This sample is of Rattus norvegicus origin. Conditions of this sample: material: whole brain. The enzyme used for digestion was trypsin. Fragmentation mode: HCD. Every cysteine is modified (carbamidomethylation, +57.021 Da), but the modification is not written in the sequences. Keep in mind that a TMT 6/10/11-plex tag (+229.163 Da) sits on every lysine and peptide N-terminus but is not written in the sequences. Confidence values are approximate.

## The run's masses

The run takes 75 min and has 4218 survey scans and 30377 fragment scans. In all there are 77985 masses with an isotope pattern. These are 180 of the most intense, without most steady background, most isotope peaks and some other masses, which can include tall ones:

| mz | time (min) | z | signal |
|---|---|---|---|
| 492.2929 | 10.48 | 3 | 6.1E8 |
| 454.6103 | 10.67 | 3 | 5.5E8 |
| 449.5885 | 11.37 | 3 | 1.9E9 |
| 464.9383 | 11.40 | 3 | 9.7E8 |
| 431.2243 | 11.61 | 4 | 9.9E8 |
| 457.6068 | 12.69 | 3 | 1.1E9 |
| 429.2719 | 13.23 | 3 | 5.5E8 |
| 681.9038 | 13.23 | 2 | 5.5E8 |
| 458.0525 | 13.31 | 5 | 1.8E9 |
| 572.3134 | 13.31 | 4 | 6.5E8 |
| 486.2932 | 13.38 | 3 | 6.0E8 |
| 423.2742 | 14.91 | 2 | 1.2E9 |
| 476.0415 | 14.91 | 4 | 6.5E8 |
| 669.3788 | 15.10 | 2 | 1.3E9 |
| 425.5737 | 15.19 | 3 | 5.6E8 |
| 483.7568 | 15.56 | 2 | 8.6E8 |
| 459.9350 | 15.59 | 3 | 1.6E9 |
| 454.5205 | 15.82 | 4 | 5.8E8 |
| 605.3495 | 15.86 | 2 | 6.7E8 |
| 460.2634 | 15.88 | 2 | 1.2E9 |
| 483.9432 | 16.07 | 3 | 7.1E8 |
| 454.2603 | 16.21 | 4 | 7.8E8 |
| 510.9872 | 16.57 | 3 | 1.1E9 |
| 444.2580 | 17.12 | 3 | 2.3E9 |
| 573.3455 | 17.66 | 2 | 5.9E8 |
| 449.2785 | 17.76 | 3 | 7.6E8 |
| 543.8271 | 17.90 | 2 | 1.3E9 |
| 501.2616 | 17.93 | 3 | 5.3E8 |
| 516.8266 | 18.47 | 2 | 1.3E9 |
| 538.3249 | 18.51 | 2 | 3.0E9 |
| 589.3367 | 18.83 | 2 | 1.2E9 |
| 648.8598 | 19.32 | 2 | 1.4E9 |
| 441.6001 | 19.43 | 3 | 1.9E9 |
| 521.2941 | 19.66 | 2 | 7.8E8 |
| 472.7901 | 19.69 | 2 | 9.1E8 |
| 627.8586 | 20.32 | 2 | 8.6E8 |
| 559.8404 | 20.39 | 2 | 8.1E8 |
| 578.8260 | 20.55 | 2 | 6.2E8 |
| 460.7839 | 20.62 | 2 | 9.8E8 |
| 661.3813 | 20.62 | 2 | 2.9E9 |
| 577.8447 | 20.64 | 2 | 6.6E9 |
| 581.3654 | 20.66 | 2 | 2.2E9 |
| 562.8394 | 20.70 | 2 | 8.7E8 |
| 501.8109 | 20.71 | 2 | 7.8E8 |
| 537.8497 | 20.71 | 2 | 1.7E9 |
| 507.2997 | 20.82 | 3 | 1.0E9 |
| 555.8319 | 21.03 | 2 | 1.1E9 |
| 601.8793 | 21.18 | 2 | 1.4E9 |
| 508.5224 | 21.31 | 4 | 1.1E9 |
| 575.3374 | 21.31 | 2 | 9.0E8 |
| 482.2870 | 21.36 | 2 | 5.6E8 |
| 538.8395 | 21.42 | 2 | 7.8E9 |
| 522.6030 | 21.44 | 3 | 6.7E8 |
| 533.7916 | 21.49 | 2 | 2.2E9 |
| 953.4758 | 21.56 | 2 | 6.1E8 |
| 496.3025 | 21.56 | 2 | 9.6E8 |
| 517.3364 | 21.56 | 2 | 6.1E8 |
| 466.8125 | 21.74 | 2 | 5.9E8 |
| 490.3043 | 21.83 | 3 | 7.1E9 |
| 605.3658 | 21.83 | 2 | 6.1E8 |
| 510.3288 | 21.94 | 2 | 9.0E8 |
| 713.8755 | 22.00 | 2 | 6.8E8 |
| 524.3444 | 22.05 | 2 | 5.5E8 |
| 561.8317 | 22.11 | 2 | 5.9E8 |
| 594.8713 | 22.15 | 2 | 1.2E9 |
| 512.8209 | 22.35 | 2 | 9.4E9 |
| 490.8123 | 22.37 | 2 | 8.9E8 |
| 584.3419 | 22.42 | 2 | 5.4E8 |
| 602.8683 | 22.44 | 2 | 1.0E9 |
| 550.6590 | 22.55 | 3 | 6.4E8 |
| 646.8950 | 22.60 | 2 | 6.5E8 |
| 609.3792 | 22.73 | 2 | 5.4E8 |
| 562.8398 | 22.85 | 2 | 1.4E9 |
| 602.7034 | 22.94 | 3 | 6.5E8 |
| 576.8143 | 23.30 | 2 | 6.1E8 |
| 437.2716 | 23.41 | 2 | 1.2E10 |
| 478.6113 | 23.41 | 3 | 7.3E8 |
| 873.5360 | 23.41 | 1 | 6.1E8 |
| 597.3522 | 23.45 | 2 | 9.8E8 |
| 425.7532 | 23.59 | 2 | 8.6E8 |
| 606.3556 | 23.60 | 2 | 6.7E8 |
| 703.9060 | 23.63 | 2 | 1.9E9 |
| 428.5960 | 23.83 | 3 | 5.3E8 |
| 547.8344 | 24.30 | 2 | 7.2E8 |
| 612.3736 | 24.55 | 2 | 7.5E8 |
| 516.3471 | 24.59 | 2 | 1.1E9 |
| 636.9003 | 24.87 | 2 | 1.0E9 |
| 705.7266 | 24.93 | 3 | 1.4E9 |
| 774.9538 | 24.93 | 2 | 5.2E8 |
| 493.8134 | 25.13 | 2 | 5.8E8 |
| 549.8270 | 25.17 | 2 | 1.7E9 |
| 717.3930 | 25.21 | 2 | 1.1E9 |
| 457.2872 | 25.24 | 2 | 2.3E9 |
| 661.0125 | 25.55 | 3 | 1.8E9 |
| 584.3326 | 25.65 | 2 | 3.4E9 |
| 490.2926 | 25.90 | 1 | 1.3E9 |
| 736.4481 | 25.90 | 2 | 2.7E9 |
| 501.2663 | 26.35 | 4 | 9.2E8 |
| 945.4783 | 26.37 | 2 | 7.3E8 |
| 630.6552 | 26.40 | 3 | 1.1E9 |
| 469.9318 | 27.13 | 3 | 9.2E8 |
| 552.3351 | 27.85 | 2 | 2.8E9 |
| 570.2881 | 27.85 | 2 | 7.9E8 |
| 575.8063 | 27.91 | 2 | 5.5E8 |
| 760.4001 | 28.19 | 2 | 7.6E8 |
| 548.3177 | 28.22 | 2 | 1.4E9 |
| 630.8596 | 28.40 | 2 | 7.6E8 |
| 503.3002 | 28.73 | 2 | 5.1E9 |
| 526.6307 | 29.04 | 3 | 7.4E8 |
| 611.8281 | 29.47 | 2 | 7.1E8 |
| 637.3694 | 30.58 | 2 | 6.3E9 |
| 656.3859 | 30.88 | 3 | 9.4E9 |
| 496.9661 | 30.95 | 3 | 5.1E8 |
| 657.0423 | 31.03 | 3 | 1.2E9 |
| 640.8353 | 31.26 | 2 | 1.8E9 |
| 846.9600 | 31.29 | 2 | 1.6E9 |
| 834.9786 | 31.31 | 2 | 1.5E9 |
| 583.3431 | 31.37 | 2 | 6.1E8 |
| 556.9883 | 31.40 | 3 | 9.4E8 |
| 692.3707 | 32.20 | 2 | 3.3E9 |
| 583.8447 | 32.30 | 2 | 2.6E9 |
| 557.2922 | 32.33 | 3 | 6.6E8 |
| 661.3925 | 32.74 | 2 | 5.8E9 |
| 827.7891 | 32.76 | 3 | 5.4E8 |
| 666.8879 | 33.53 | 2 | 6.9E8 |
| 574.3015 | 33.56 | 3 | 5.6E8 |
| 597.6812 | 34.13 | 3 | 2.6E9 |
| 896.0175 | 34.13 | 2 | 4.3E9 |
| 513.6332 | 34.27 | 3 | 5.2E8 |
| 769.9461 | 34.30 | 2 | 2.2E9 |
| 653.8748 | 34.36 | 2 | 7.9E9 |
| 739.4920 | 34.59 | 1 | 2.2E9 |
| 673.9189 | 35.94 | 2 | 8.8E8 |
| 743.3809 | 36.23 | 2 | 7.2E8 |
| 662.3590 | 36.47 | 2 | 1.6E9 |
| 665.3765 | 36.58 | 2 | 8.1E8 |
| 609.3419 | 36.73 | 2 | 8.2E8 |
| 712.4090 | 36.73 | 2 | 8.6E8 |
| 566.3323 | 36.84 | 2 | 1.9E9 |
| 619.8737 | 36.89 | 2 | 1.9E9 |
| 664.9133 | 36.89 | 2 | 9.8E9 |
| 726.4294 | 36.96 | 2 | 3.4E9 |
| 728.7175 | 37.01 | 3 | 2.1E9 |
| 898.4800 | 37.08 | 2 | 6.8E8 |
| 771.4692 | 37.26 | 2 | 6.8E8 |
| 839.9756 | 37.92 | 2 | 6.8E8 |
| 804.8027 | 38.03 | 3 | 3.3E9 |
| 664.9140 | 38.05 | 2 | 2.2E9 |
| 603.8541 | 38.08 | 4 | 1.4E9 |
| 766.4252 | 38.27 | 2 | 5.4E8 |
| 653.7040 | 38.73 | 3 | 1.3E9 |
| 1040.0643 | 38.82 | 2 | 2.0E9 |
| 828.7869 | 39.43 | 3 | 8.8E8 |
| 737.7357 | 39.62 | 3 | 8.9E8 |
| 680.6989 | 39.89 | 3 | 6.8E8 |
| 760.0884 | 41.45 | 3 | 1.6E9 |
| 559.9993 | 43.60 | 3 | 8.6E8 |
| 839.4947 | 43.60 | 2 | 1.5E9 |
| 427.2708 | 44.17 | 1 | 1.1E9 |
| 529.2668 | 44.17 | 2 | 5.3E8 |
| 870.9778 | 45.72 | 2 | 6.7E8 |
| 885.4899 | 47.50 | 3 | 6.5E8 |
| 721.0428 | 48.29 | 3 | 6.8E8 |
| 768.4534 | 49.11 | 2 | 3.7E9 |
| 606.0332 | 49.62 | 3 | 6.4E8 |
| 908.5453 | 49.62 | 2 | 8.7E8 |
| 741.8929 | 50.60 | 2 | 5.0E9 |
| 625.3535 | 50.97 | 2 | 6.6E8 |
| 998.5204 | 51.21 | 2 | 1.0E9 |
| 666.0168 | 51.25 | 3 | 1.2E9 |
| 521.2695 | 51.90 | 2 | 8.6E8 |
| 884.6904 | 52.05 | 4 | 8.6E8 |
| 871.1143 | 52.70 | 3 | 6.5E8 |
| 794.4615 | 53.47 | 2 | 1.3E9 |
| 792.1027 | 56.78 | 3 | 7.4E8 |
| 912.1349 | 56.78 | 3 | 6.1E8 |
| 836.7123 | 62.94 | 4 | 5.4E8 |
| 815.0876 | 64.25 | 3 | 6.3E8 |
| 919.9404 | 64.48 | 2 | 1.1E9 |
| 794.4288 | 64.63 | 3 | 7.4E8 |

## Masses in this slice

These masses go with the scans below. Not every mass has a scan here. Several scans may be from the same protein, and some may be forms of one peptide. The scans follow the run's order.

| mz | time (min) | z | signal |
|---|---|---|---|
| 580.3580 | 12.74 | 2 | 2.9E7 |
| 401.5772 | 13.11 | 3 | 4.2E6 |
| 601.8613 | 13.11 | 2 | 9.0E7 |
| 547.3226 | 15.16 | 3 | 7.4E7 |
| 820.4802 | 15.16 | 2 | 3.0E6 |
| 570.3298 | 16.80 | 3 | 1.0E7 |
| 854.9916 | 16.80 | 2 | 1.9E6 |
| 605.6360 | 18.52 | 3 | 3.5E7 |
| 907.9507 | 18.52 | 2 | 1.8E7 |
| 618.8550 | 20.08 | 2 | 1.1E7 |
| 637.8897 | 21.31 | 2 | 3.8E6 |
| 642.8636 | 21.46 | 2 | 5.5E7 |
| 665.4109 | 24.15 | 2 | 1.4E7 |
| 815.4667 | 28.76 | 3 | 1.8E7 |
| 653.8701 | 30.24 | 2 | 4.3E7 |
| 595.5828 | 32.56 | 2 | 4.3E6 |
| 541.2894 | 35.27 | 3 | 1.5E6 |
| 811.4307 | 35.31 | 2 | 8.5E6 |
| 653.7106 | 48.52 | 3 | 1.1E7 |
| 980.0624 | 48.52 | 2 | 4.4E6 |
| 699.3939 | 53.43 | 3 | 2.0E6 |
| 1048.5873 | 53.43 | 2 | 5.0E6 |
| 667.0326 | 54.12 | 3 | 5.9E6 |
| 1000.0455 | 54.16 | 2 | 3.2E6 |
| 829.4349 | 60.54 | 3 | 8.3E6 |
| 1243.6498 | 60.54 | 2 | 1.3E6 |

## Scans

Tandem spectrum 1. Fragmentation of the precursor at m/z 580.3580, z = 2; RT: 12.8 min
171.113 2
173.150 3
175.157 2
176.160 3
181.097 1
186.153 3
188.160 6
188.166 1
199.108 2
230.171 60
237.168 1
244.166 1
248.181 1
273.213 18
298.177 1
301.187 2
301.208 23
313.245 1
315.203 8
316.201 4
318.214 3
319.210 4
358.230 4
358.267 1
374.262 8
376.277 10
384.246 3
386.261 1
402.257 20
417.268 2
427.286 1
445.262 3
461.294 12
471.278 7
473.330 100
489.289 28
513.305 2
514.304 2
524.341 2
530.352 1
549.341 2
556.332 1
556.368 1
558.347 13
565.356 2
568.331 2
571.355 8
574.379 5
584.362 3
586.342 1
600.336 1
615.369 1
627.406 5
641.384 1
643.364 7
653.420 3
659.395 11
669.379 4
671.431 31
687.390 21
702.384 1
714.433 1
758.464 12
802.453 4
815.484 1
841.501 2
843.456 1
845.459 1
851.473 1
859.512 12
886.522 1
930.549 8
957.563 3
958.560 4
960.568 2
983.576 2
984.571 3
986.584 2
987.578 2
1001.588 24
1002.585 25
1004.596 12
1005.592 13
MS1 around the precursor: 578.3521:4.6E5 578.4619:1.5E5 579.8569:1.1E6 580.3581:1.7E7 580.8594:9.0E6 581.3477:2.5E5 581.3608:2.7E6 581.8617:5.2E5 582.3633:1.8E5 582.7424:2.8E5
Candidates, best first:
#1 ATSPTPK: 0.99
From: Protein bassoon (Bsn, O88778)
Assigned peaks: 473.330 [y2]; 230.171 [cleaved tag]; 671.431 [y4]; 489.289 [b3]; 301.208 [b1]; 687.390 [b5]; 402.257 [b2]; 273.213 [a1]; 558.347 [a4]; 859.512 [y6]; 461.294 [a3]; 758.464 [y5]; 659.395 [a5]; 376.277 [y1]; 374.262 [a2]; 571.355 [p-18^2]; 471.278 [b3-18]; 574.379 [y3]; 669.379 [b5-18]; 384.246 [b2-18]; 653.420 [y4-18]; 171.113 [internal-PT-28]; 199.108 [internal-PT]; 568.331 [b4-18]; 841.501 [y6-18]; 181.097 [internal-PT-18]; 586.342 [b4]; 556.368 [y3-18]; 358.267 [y1-18]

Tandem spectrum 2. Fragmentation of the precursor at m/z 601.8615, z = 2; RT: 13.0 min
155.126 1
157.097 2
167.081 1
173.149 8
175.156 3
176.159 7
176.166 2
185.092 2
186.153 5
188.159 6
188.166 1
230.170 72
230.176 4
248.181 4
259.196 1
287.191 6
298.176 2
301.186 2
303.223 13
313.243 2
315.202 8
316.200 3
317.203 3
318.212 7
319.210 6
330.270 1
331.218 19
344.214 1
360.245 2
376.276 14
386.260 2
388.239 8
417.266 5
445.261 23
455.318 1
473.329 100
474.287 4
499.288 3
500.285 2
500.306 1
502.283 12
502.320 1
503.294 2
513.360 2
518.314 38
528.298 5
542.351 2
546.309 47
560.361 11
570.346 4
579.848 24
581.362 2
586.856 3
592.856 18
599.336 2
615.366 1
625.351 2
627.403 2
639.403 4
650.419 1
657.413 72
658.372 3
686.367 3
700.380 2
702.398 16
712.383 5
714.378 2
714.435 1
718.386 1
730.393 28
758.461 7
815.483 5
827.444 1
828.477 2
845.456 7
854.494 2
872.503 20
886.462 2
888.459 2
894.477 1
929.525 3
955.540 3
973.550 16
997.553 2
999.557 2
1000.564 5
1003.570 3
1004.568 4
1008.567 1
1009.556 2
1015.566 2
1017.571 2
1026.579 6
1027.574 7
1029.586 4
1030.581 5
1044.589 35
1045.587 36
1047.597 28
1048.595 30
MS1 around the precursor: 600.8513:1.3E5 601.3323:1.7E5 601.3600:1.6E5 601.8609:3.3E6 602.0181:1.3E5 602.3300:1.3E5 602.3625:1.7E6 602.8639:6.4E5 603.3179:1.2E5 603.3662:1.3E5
Candidates, best first:
#1 TGGTPSPK: 0.99
From: Protein bassoon (Bsn, O88778)
Assigned peaks: 473.329 [y2]; 230.170 [cleaved tag]; 657.413 [y4]; 546.309 [b4]; 518.314 [a4]; 730.393 [b6]; 445.261 [b3]; 872.503 [y7]; 331.218 [b1]; 592.856 [p-18^2]; 702.398 [a6]; 376.276 [y1]; 303.223 [a1]; 560.361 [y3]; 388.239 [b2]; 758.461 [y5]; 528.298 [b4-18]; 815.483 [y6]; 712.383 [b6-18]; 417.266 [a3]; 639.403 [y4-18]; 854.494 [y7-18]; 542.351 [y3-18]; 625.351 [b5-18]; 185.092 [internal-PS]; 360.245 [a2]; 157.097 [internal-PS-28]; 827.444 [b7]; 455.318 [y2-18]; 167.081 [internal-PS-18]

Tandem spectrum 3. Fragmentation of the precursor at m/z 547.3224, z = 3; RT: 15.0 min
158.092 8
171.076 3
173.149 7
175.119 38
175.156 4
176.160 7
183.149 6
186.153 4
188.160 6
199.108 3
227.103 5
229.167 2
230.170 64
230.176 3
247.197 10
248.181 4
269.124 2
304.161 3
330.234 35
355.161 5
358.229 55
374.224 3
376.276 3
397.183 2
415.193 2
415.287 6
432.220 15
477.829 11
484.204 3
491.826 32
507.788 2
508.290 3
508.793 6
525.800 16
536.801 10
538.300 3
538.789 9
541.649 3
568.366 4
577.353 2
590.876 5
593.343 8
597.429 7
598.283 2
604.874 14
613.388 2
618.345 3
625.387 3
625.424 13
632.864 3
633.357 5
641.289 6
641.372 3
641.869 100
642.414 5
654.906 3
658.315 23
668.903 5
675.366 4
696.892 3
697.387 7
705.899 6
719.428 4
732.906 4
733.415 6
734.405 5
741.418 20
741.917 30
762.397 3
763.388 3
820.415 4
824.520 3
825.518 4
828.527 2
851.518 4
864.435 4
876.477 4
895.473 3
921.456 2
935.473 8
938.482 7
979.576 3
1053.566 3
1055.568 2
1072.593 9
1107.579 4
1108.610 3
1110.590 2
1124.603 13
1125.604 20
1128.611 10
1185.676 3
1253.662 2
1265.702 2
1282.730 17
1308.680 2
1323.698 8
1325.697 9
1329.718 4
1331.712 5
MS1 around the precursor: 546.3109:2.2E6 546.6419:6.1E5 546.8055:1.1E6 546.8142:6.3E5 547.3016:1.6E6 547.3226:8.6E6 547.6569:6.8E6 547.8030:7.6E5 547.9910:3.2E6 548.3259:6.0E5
Candidates, best first:
#1 QPLGKPEQER: 0.99
From: Protein bassoon (Bsn, O88778)
Assigned peaks: 641.869 [y9^2]; 230.170 [cleaved tag]; 358.229 [b1]; 175.119 [y1]; 330.234 [a1]; 491.826 [b5^2]; 658.315 [y5]; 1282.730 [y9]; 432.220 [y3]; 604.874 [b7^2]; 625.424 [internal-PLGK]; 536.801 [y7^2]; 1072.593 [y7]; 158.092 [y1-17]; 593.343 [y8^2]; 641.289 [y5-17]; 415.287 [internal-GK]; 633.357 [y9-17^2]; 355.161 [internal-PEQ]; 668.903 [b8^2]; 227.103 [internal-PE]; 851.518 [internal-PLGKPE]; 568.366 [b3]; 625.387 [b4]; 199.108 [internal-PE-28]; 1185.676 [y8]; 541.649 [p-17^3]; 484.204 [internal-PEQE]; 304.161 [y2]; 632.864 [y9-18^2]; 508.290 [y6^2]; 415.193 [y3-17]; 1055.568 [y7-17]; 1265.702 [y9-17]

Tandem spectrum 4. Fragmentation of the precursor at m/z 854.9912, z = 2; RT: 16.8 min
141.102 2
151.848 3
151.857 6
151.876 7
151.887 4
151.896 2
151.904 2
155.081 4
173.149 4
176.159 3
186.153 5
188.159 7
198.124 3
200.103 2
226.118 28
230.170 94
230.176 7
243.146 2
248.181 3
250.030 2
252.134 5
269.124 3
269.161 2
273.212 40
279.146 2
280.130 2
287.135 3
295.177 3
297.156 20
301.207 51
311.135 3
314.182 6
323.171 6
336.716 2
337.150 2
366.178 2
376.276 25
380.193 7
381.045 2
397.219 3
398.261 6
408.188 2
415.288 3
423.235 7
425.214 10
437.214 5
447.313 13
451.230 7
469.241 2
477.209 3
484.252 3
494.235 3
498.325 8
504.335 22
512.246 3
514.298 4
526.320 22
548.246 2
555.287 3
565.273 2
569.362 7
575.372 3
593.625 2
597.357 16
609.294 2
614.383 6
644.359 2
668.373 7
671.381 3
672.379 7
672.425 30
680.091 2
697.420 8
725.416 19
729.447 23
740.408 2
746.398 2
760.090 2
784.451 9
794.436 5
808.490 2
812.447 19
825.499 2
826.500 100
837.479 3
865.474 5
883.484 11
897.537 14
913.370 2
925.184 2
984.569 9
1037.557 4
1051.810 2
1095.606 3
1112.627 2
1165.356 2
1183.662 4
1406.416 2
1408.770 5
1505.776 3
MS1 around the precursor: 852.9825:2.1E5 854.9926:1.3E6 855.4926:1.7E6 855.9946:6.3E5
Candidates, best first:
#1 APQAQSAPGPAGAK: 0.99
From: Protein bassoon (Bsn, O88778)
Assigned peaks: 826.500 [y7]; 230.170 [cleaved tag]; 301.207 [b1]; 273.212 [a1]; 672.425 [y5]; 226.118 [internal-PQ]; 376.276 [y1]; 729.447 [y6]; 504.335 [y3]; 526.320 [b3]; 297.156 [internal-PQA]; 812.447 [b6]; 725.416 [b5]; 597.357 [b4]; 897.537 [y8]; 447.313 [y2]; 883.484 [b7]; 425.214 [internal-PQAQ]; 984.569 [y9]; 784.451 [a6]; 697.420 [a5]; 498.325 [a3]; 451.230 [internal-PGPAGA]; 569.362 [a4]; 380.193 [internal-PGPAG]; 323.171 [internal-APGP]; 398.261 [b2]; 1408.770 [y13]; 252.134 [internal-PGP]; 865.474 [b7-18]; 794.436 [b6-18]; 155.081 [internal-PG]; 1183.662 [y11]; 1037.557 [b9]; 269.124 [internal-AQS-18]; 575.372 [y4]; 198.124 [internal-PQ-28]; 287.135 [internal-AQS]; 512.246 [internal-PQAQS]; 1095.606 [y10-17]; 1112.627 [y10]; 200.103 [internal-QA]

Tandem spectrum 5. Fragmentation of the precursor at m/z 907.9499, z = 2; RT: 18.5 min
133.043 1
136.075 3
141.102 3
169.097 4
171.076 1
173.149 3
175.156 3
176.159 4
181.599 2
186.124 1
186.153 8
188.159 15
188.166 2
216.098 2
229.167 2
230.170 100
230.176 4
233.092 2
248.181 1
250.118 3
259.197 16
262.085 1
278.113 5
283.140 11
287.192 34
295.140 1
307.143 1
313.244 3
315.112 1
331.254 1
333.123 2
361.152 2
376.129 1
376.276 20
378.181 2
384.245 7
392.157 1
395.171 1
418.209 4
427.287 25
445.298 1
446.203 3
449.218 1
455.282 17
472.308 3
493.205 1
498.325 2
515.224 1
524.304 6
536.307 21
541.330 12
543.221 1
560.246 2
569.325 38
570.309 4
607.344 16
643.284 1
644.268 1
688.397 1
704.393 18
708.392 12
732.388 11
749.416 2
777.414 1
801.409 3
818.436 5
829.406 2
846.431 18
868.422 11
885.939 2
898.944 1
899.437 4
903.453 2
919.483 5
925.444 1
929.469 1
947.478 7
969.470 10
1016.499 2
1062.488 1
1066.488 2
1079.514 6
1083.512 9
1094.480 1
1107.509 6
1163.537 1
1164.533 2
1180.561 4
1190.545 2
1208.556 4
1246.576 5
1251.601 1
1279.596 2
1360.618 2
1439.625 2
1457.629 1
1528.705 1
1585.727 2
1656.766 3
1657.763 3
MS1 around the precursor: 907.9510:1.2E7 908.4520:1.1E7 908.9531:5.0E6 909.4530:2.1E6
Candidates, best first:
#1 GPANYNTCTACK: 0.99
From: Protein bassoon (Bsn, O88778)
Assigned peaks: 230.170 [cleaved tag]; 569.325 [b4]; 287.192 [b1]; 427.287 [a3]; 536.307 [y2]; 376.276 [y1]; 704.393 [a5]; 846.431 [b6]; 455.282 [b3]; 259.197 [a1]; 607.344 [y3]; 708.392 [y4]; 541.330 [a4]; 732.388 [b5]; 283.140 [internal-PAN]; 868.422 [y5]; 969.470 [y6]; 1083.512 [y7]; 947.478 [b7]; 384.245 [b2]; 1079.514 [a8]; 1107.509 [b8]; 919.483 [a7]; 818.436 [a6]; 1246.576 [y8]; 278.113 [internal-NY]; 899.437 [p-17^2]; 1208.556 [b9]; 1180.561 [a9]; 169.097 [internal-PA]; 136.075 [Imm-Y]; 446.203 [internal-PANY]; 141.102 [internal-PA-28]; 250.118 [internal-NY-28]; 1279.596 [b10]; 1066.488 [y7-17]; 1360.618 [y9]; 829.406 [b6-17]; 560.246 [internal-PANYN]; 216.098 [internal-NT]; 333.123 [internal-CTA]; 1190.545 [b9-18]; 1439.625 [b11]; 1251.601 [a10]; 1528.705 [y11]; 376.129 [internal-NTC]; 392.157 [internal-NYN]; 315.112 [internal-CTA-18]; 262.085 [internal-TC]; 929.469 [b7-18]; 493.205 [internal-NYNT]; 898.944 [p-18^2]; 133.043 [Imm-C(cam)]

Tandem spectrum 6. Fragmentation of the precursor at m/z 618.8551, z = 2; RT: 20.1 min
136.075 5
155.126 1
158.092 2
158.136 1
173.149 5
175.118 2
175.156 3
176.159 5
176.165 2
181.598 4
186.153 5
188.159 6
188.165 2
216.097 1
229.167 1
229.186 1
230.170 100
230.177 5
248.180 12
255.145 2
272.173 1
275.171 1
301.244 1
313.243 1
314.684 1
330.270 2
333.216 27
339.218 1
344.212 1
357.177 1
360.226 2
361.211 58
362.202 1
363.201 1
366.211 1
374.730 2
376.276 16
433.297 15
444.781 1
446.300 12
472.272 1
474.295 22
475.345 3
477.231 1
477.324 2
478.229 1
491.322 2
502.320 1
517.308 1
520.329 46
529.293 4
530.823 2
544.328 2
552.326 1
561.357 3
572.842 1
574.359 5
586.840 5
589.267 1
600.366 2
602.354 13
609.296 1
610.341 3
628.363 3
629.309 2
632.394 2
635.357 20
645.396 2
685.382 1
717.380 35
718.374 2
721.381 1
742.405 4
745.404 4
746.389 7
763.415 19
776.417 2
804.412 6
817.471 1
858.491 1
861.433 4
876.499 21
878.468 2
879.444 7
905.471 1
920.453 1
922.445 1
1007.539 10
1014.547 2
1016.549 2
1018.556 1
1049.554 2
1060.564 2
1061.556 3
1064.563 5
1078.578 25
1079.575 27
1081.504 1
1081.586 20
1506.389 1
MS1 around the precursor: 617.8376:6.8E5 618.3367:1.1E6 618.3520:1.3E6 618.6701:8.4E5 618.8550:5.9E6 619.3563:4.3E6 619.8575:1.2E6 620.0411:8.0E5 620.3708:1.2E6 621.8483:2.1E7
Candidates, best first:
#1 MIQDSGK: 0.99
From: Dedicator of cytokinesis 9 (Dock9, F1LSM8)
Assigned peaks: 230.170 [cleaved tag]; 361.211 [b1]; 520.329 [y3]; 717.380 [b4]; 333.216 [a1]; 474.295 [b2]; 876.499 [y6]; 635.357 [y4]; 763.415 [y5]; 376.276 [y1]; 433.297 [y2]; 602.354 [b3]; 446.300 [a2]; 746.389 [y5-17]; 804.412 [b5]; 574.359 [a3]; 745.404 [y5-18]; 861.433 [b6]; 610.341 [p-17^2]; 776.417 [a5]; 858.491 [y6-18]; 357.177 [internal-IQD]; 502.320 [y3-18]

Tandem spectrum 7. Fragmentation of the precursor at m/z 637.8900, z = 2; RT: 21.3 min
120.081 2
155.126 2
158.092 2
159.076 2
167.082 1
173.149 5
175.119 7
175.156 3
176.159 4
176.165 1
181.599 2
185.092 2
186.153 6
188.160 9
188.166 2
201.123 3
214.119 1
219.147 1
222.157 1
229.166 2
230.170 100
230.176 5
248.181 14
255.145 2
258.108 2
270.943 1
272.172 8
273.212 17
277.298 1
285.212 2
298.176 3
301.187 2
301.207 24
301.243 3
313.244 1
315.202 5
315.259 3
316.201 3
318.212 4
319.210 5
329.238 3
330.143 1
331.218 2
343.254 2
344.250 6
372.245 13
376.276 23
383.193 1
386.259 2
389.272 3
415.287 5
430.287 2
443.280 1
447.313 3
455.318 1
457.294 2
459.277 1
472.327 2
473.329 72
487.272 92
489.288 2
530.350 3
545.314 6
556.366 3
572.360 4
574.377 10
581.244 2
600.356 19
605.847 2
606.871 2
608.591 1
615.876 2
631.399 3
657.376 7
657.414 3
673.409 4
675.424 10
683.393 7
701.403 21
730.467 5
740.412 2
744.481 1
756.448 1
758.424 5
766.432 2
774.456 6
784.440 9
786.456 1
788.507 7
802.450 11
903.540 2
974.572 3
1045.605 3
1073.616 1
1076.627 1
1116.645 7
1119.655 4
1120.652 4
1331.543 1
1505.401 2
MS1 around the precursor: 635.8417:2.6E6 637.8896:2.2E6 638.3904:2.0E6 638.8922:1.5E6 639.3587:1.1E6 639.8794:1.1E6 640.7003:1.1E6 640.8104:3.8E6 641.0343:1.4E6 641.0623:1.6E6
Candidates, best first:
#1 AADITTPK: 0.99
From: PC4 and SFRS1-interacting protein (Psip1, Q812D1)
Assigned peaks: 230.170 [cleaved tag]; 487.272 [b3]; 473.329 [y2]; 301.207 [b1]; 376.276 [y1]; 701.403 [b5]; 600.356 [b4]; 273.212 [a1]; 372.245 [b2]; 802.450 [b6]; 675.424 [y4]; 574.377 [y3]; 784.440 [b6-18]; 683.393 [b5-18]; 788.507 [y5]; 344.250 [a2]; 774.456 [a6]; 673.409 [a5]; 572.360 [a4]; 556.366 [y3-18]; 974.572 [y7]; 657.414 [y4-18]; 903.540 [y6]; 459.277 [a3]; 455.318 [y2-18]

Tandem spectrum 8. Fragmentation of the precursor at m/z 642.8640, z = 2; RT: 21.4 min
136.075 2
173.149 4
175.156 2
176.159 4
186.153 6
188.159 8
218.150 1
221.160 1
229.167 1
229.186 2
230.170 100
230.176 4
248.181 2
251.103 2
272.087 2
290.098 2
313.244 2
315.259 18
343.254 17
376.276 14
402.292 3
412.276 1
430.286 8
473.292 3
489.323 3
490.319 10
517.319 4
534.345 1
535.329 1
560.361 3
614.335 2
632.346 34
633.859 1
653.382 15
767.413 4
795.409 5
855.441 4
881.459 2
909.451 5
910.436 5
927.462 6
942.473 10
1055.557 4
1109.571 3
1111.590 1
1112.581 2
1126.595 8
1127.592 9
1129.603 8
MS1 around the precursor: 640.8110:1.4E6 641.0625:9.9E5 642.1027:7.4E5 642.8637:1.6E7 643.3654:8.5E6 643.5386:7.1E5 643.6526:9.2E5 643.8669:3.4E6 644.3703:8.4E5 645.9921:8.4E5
Candidates, best first:
#1 LSSDYNK: 0.99
From: Kinesin heavy chain isoform 5C (Kif5c, P56536)
Assigned peaks: 230.170 [cleaved tag]; 632.346 [b4]; 315.259 [a1]; 343.254 [b1]; 653.382 [y3]; 376.276 [y1]; 942.473 [y6]; 490.319 [y2]; 430.286 [b2]; 795.409 [b5]; 909.451 [b6]; 517.319 [b3]; 767.413 [a5]; 855.441 [y5]; 489.323 [a3]; 402.292 [a2]; 473.292 [y2-17]; 290.098 [internal-SSD]; 614.335 [b4-18]; 136.075 [Imm-Y]; 272.087 [internal-SSD-18]; 881.459 [a6]; 633.859 [p-18^2]; 412.276 [b2-18]

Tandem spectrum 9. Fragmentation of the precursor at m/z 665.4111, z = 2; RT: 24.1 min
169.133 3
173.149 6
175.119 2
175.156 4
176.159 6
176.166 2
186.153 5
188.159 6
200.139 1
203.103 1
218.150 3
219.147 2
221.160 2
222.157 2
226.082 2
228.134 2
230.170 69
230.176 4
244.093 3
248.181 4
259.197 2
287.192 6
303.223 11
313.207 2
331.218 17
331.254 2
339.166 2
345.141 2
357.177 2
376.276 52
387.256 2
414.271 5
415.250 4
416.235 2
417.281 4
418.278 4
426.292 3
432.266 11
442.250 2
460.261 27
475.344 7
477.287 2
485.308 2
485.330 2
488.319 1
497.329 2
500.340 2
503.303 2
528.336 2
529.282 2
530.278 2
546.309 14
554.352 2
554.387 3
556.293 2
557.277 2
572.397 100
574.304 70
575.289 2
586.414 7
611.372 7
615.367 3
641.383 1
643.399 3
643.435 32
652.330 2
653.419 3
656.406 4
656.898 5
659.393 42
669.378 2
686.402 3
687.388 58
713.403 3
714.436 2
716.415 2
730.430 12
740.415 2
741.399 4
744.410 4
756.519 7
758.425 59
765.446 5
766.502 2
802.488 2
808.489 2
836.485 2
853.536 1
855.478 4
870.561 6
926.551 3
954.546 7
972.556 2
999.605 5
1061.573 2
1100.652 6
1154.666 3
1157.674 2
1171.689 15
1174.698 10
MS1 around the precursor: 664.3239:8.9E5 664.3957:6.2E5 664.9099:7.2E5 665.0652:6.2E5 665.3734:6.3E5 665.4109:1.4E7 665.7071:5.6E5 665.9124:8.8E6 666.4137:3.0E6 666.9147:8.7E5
Candidates, best first:
#1 TENLAPVK: 0.99
From: Fasciculation and elongation protein zeta-1 (Fez1, P97577)
Assigned peaks: 572.397 [y3]; 574.304 [b3]; 230.170 [cleaved tag]; 758.425 [b5]; 687.388 [b4]; 376.276 [y1]; 659.393 [a4]; 643.435 [y4]; 460.261 [b2]; 331.218 [b1]; 546.309 [a3]; 730.430 [a5]; 303.223 [a1]; 432.266 [a2]; 475.344 [y2]; 954.546 [b7]; 756.519 [y5]; 870.561 [y6]; 999.605 [y7]; 656.898 [p-17^2]; 855.478 [b6]; 656.406 [p-18^2]; 741.399 [b5-17]; 926.551 [a7]; 244.093 [internal-EN]; 554.387 [y3-18]; 740.415 [b5-18]; 442.250 [b2-18]; 357.177 [internal-ENL]; 228.134 [internal-NL]; 669.378 [b4-18]; 557.277 [b3-17]; 226.082 [internal-EN-18]; 339.166 [internal-ENL-18]; 556.293 [b3-18]; 200.139 [internal-NL-28]; 853.536 [y6-17]

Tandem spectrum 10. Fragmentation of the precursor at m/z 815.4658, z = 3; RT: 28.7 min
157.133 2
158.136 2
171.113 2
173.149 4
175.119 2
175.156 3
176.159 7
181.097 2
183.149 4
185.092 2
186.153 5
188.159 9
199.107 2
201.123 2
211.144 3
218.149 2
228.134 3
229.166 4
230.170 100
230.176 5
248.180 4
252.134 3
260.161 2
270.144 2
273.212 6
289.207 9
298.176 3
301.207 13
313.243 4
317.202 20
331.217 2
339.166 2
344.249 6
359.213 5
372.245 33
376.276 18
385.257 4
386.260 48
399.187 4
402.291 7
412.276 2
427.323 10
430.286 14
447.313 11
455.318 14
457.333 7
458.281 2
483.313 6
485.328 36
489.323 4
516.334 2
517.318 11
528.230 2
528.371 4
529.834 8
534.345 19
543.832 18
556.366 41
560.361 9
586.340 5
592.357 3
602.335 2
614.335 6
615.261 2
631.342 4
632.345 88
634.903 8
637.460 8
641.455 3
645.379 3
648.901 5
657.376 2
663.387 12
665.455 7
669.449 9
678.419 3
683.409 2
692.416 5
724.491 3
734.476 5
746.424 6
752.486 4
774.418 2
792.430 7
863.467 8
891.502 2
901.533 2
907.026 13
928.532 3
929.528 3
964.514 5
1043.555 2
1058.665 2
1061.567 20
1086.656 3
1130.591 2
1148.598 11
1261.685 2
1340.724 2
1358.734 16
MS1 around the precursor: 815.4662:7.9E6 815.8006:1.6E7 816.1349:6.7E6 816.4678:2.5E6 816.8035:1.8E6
Candidates, best first:
#1 SLSDPKPLSPTAEESAK: 0.99
From: Protein bassoon (Bsn, O88778)
Assigned peaks: 230.170 [cleaved tag]; 632.345 [b4]; 1061.567 [y8]; 317.202 [b1]; 534.345 [y3]; 543.832 [b6^2]; 376.276 [y1]; 1358.734 [y11]; 455.318 [internal-PK]; 430.286 [b2]; 907.026 [y13^2]; 663.387 [y4]; 447.313 [y2]; 1148.598 [y9]; 517.318 [b3]; 427.323 [internal-PK-28]; 289.207 [a1]; 863.467 [y6]; 792.430 [y5]; 665.455 [internal-PKPL]; 402.291 [a2]; 614.335 [b4-18]; 648.901 [b8^2]; 964.514 [y7]; 692.416 [b9^2]; 399.187 [internal-PTAE]; 489.323 [a3]; 631.342 [y10^2]; 752.486 [internal-PKPLS]; 183.149 [internal-PL-28]; 298.176 [internal-PLS]; 252.134 [internal-PTA-18]; 592.357 [b7^2]; 211.144 [internal-PL]; 645.379 [y4-18]; 1086.656 [b6]; 1043.555 [y8-18]; 181.097 [internal-PT-18]; 683.409 [b9-18^2]; 199.107 [internal-PT]; 774.418 [y5-18]; 615.261 [internal-PTAEES]; 270.144 [internal-PTA]; 1340.724 [y11-18]; 657.376 [internal-SDPK]; 201.123 [internal-LS]; 1261.685 [y10]; 891.502 [b13^2]; 528.230 [internal-PTAEE]; 171.113 [internal-PT-28]; 185.092 [internal-SP]; 1130.591 [y9-18]; 516.334 [y3-18]; 412.276 [b2-18]; 1058.665 [a6]

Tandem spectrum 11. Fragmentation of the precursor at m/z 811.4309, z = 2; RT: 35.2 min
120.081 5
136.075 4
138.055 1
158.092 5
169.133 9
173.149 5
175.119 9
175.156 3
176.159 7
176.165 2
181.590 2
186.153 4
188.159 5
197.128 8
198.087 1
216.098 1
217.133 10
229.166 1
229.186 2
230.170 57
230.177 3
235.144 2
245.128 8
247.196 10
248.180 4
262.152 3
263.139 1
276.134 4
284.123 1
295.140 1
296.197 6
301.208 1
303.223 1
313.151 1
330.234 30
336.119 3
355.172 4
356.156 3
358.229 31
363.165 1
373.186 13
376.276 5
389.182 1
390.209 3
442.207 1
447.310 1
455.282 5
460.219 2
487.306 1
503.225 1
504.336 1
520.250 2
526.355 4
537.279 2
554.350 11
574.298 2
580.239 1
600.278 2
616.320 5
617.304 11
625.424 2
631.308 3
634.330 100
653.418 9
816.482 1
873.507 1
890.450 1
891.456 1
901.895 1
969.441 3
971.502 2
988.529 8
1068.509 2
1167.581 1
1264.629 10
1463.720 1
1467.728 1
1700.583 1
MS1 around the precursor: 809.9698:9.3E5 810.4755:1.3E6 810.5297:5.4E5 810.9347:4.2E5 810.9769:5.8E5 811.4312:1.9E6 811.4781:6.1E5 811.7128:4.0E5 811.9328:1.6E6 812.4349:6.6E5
Candidates, best first:
#1 QPVVYGDPFQSR: 0.99
From: Protein bassoon (Bsn, O88778)
Assigned peaks: 634.330 [y5]; 230.170 [cleaved tag]; 358.229 [b1]; 330.234 [a1]; 373.186 [y3-17]; 554.350 [b3]; 617.304 [y5-17]; 217.133 [internal-PF-28]; 1264.629 [y11]; 175.119 [y1]; 169.133 [internal-PV-28]; 653.418 [b4]; 988.529 [b7]; 245.128 [internal-PF]; 197.128 [internal-PV]; 296.197 [internal-PVV]; 616.320 [y5-18]; 455.282 [b2]; 158.092 [y1-17]; 120.081 [Imm-F]; 136.075 [Imm-Y]; 526.355 [a3]; 276.134 [internal-FQ]; 262.152 [y2]; 631.308 [internal-PVVYGD]; 969.441 [y8]; 336.119 [internal-YGD]; 390.209 [y3]; 625.424 [a4]; 460.219 [internal-PFQS]; 520.250 [y4-17]; 1068.509 [y9]; 537.279 [y4]; 235.144 [internal-VY-28]; 971.502 [b7-17]; 1167.581 [y10]; 216.098 [internal-QS]; 263.139 [internal-VY]; 873.507 [b6]; 816.482 [b5]; 198.087 [internal-QS-18]; 363.165 [internal-FQS]

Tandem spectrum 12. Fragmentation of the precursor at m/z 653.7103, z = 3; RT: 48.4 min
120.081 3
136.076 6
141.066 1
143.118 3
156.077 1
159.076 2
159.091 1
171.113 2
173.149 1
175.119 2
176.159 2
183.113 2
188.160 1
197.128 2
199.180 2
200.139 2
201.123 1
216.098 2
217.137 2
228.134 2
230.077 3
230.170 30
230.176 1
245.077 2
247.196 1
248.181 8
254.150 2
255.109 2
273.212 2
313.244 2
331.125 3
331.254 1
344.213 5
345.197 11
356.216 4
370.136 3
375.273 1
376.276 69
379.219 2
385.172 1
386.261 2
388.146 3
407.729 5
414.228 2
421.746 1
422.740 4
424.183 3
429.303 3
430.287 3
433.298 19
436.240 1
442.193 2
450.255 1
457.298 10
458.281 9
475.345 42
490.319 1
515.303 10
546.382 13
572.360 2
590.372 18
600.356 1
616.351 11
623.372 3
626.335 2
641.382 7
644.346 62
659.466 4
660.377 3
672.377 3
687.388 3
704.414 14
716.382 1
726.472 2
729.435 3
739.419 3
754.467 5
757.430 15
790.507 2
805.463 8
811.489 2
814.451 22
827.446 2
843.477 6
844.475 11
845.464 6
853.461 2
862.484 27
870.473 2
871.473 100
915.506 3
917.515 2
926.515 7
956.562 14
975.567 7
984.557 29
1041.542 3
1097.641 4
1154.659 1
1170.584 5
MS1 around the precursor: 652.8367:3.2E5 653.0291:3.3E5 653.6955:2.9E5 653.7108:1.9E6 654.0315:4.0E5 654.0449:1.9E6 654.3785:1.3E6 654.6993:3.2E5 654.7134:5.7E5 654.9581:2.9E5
Candidates, best first:
#1 DLGEIGGIIGTNDVK: 0.99
From: Kinesin heavy chain isoform 5C (Kif5c, P56536)
Assigned peaks: 871.473 [b7]; 376.276 [y1]; 644.346 [b4]; 475.345 [y2]; 230.170 [cleaved tag]; 984.557 [b8]; 862.484 [y6]; 814.451 [b6]; 590.372 [y3]; 757.430 [b5]; 956.562 [a8]; 704.414 [y4]; 616.351 [a4]; 345.197 [b1]; 844.475 [y6-18]; 515.303 [b3]; 458.281 [b2]; 805.463 [y5]; 975.567 [y7]; 843.477 [a7]; 845.464 [y6-17]; 422.740 [y6-18^2]; 1097.641 [b9]; 729.435 [a5]; 388.146 [internal-GTND]; 430.287 [a2]; 230.077 [internal-ND]; 143.118 [internal-LG-28]; 687.388 [y4-17]; 331.125 [internal-TND]; 739.419 [b5-18]; 228.134 [internal-IGG]; 853.461 [b7-18]; 171.113 [internal-LG]; 216.098 [internal-TN]; 626.335 [b4-18]; 572.360 [y3-18]; 159.076 [internal-GT]; 141.066 [internal-GT-18]; 1154.659 [b10]

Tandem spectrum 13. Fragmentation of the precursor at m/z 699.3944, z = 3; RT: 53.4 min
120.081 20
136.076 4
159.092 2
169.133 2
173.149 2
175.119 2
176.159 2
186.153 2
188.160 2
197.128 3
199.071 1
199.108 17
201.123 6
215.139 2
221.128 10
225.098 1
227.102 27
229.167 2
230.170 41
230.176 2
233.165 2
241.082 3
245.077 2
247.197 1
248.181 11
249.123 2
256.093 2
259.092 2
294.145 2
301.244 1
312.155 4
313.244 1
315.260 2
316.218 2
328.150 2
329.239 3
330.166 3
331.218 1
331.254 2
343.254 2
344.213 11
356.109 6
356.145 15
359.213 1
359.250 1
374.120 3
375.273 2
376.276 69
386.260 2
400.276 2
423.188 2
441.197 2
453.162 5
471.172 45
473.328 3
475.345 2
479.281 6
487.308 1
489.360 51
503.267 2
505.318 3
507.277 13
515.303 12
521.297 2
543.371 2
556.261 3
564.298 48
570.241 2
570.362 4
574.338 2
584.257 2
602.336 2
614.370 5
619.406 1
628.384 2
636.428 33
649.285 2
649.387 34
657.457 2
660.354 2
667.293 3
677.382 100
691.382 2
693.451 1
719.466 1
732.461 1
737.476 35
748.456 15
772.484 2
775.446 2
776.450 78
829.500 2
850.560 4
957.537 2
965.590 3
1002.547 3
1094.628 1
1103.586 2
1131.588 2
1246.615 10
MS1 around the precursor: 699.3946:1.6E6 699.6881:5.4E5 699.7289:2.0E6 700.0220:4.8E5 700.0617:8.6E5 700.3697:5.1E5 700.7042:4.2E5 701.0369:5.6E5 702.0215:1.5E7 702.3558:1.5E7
Candidates, best first:
#1 NYGLVPEEDITFIK: 0.99
From: Deoxynucleoside triphosphate triphosphohydrolase SAMHD1 (Samhd1, D3Z898)
Assigned peaks: 677.382 [b4]; 776.450 [b5]; 376.276 [y1]; 489.360 [y2]; 564.298 [b3]; 471.172 [internal-PEED]; 230.170 [cleaved tag]; 737.476 [y4]; 649.387 [a4]; 636.428 [y3]; 227.102 [internal-PE]; 120.081 [Imm-F]; 199.108 [internal-PE-28]; 356.145 [internal-PEE]; 748.456 [a5]; 507.277 [b2]; 344.213 [b1]; 221.128 [internal-TF-28]; 1246.615 [b9]; 356.109 [internal-EED-18]; 479.281 [a2]; 136.076 [Imm-Y]; 850.560 [y5]; 312.155 [internal-DIT-18]; 1002.547 [b7]; 374.120 [internal-EED]; 330.166 [internal-DIT]; 965.590 [y6]; 241.082 [internal-EE-18]; 197.128 [internal-VP]; 215.139 [internal-IT]; 316.218 [a1]; 249.123 [internal-TF]; 169.133 [internal-VP-28]; 1131.588 [b8]; 245.077 [internal-ED]; 584.257 [internal-PEEDI]; 1103.586 [a8]; 660.354 [b4-17]; 259.092 [internal-EE]; 1094.628 [y7]; 359.250 [y1-17]; 719.466 [y4-18]; 619.406 [y3-17]

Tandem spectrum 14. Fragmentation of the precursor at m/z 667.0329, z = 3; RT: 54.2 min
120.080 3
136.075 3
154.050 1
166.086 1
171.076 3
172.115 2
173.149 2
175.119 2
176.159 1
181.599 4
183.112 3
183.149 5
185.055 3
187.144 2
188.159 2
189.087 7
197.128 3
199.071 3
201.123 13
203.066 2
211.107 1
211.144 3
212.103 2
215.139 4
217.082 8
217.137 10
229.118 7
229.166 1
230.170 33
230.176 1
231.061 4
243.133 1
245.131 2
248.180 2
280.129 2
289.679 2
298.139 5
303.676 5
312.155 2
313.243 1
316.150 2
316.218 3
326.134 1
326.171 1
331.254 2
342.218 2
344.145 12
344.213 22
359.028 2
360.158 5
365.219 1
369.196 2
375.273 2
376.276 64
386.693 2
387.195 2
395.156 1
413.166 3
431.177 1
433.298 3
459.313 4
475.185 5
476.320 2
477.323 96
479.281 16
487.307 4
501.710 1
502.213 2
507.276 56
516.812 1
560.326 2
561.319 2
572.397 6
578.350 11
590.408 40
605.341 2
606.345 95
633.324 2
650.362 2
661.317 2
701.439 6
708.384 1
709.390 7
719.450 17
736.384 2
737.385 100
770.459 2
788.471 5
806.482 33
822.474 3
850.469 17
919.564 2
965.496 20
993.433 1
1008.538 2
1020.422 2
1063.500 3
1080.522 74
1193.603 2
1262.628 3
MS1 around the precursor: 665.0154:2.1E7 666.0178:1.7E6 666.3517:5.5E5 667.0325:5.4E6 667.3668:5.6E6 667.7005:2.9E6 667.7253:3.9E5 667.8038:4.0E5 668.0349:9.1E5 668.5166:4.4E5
Candidates, best first:
#1 NYVMIDDISELTK: 0.99
From: Protein bassoon (Bsn, O88778)
Assigned peaks: 737.385 [b4]; 477.323 [y2]; 606.345 [b3]; 1080.522 [b7]; 376.276 [y1]; 507.276 [b2]; 590.408 [y3]; 230.170 [cleaved tag]; 806.482 [y5]; 344.213 [b1]; 965.496 [b6]; 719.450 [y4]; 850.469 [b5]; 479.281 [a2]; 201.123 [internal-IS]; 344.145 [internal-IDD]; 578.350 [a3]; 217.137 [internal-MI-28]; 217.082 [internal-SE]; 189.087 [internal-SE-28]; 229.118 [internal-ID]; 709.390 [a4]; 701.439 [y4-18]; 572.397 [y3-18]; 788.471 [y5-18]; 298.139 [internal-DIS-18]; 360.158 [internal-MID]; 475.185 [internal-MIDD]; 215.139 [internal-LT]; 231.061 [internal-DD]; 459.313 [y2-18]; 136.075 [Imm-Y]; 822.474 [a5]; 1262.628 [b9-18]; 316.218 [a1]; 183.112 [internal-IS-18]; 199.071 [internal-SE-18]; 197.128 [internal-LT-18]; 1063.500 [b7-17]; 203.066 [internal-DD-28]; 245.131 [internal-MI]; 316.150 [internal-DIS]; 1193.603 [b8]; 187.144 [internal-LT-28]; 919.564 [y6]; 431.177 [internal-DDIS]; 243.133 [internal-EL]

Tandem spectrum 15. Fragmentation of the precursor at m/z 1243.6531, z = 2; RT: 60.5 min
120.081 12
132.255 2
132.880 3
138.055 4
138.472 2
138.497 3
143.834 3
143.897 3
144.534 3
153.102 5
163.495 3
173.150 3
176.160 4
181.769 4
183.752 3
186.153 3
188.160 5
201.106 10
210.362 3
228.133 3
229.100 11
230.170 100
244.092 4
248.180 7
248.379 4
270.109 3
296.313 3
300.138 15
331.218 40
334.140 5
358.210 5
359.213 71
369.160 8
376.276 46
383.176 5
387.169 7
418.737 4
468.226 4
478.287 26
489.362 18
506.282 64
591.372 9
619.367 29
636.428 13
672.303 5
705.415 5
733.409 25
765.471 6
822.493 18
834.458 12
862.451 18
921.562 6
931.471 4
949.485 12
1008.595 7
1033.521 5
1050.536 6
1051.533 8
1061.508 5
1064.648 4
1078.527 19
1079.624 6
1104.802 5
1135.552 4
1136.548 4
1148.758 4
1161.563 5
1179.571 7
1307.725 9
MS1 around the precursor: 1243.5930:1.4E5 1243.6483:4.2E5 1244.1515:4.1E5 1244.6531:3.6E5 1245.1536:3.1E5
Candidates, best first:
#1 EFLNESETPMASVGEFLK: 0.99
From: Polyamine oxidase (Paox, A0A8I6AEP5)
Assigned peaks: 230.170 [cleaved tag]; 359.213 [b1]; 506.282 [b2]; 376.276 [y1]; 331.218 [a1]; 619.367 [b3]; 478.287 [a2]; 733.409 [b4]; 1078.527 [b7]; 822.493 [y5]; 489.362 [y2]; 862.451 [b5]; 300.138 [internal-PMA]; 636.428 [y3]; 949.485 [b6]; 120.081 [Imm-F]; 834.458 [a5]; 229.100 [internal-PM]; 201.106 [internal-PM-28]; 591.372 [a3]; 1307.725 [y10]; 1051.533 [a7 M+1]; 1179.571 [b8]; 387.169 [internal-PMAS]; 1008.595 [y7]; 1050.536 [a7]; 765.471 [y4]; 921.562 [y6]; 1079.624 [y8]; 1161.563 [b8-18]; 1061.508 [b7-17]; 705.415 [a4]; 334.140 [internal-GEF]; 931.471 [b6-18]; 244.092 [internal-NE]; 228.133 [internal-LN]

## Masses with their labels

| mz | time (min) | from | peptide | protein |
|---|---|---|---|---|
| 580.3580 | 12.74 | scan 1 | ATSPTPK | Bsn |
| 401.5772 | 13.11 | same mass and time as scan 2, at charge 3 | TGGTPSPK | Bsn |
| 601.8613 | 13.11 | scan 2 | TGGTPSPK | Bsn |
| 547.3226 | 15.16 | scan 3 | QPLGKPEQER | Bsn |
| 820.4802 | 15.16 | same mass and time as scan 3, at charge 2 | QPLGKPEQER | Bsn |
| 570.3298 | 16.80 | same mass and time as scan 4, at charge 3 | APQAQSAPGPAGAK | Bsn |
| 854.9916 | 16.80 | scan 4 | APQAQSAPGPAGAK | Bsn |
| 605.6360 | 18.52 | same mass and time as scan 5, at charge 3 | GPANYNTCTACK | Bsn |
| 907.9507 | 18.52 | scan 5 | GPANYNTCTACK | Bsn |
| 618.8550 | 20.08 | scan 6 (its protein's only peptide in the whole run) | MIQDSGK | Dock9 (rests on one peptide) |
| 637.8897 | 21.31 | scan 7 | AADITTPK | Psip1 |
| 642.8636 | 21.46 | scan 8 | LSSDYNK | Kif5c |
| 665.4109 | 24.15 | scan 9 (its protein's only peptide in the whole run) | TENLAPVK | Fez1 (rests on one peptide) |
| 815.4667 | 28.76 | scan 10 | SLSDPKPLSPTAEESAK | Bsn |
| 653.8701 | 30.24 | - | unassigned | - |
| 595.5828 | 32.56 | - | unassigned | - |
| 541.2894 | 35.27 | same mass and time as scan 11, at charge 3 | QPVVYGDPFQSR | Bsn |
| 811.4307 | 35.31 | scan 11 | QPVVYGDPFQSR | Bsn |
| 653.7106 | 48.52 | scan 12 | DLGEIGGIIGTNDVK | Kif5c |
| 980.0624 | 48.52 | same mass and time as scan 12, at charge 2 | DLGEIGGIIGTNDVK | Kif5c |
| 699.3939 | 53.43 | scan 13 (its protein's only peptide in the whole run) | NYGLVPEEDITFIK | Samhd1 (rests on one peptide) |
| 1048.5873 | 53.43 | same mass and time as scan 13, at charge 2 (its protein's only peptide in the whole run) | NYGLVPEEDITFIK | Samhd1 (rests on one peptide) |
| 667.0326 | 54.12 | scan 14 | NYVMIDDISELTK | Bsn |
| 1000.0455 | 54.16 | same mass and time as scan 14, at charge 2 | NYVMIDDISELTK | Bsn |
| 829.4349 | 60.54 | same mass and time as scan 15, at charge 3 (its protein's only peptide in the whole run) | EFLNESETPMASVGEFLK | Paox (rests on one peptide) |
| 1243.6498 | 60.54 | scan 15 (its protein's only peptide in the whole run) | EFLNESETPMASVGEFLK | Paox (rests on one peptide) |

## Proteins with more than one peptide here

- Scans 1, 2, 3, 4, 5, 10, 11 and 14: 8 peptides of Protein bassoon (Bsn, O88778). These scans cover residues 88-94, 253-262, 429-436, 475-486, 1740-1751, 2843-2859, 3224-3236 and 3871-3884 of its 3938 residues.
- Scans 8 and 12: 2 peptides of Kinesin heavy chain isoform 5C (Kif5c, P56536). These scans cover residues 556-570 and 748-754 of its 955 residues.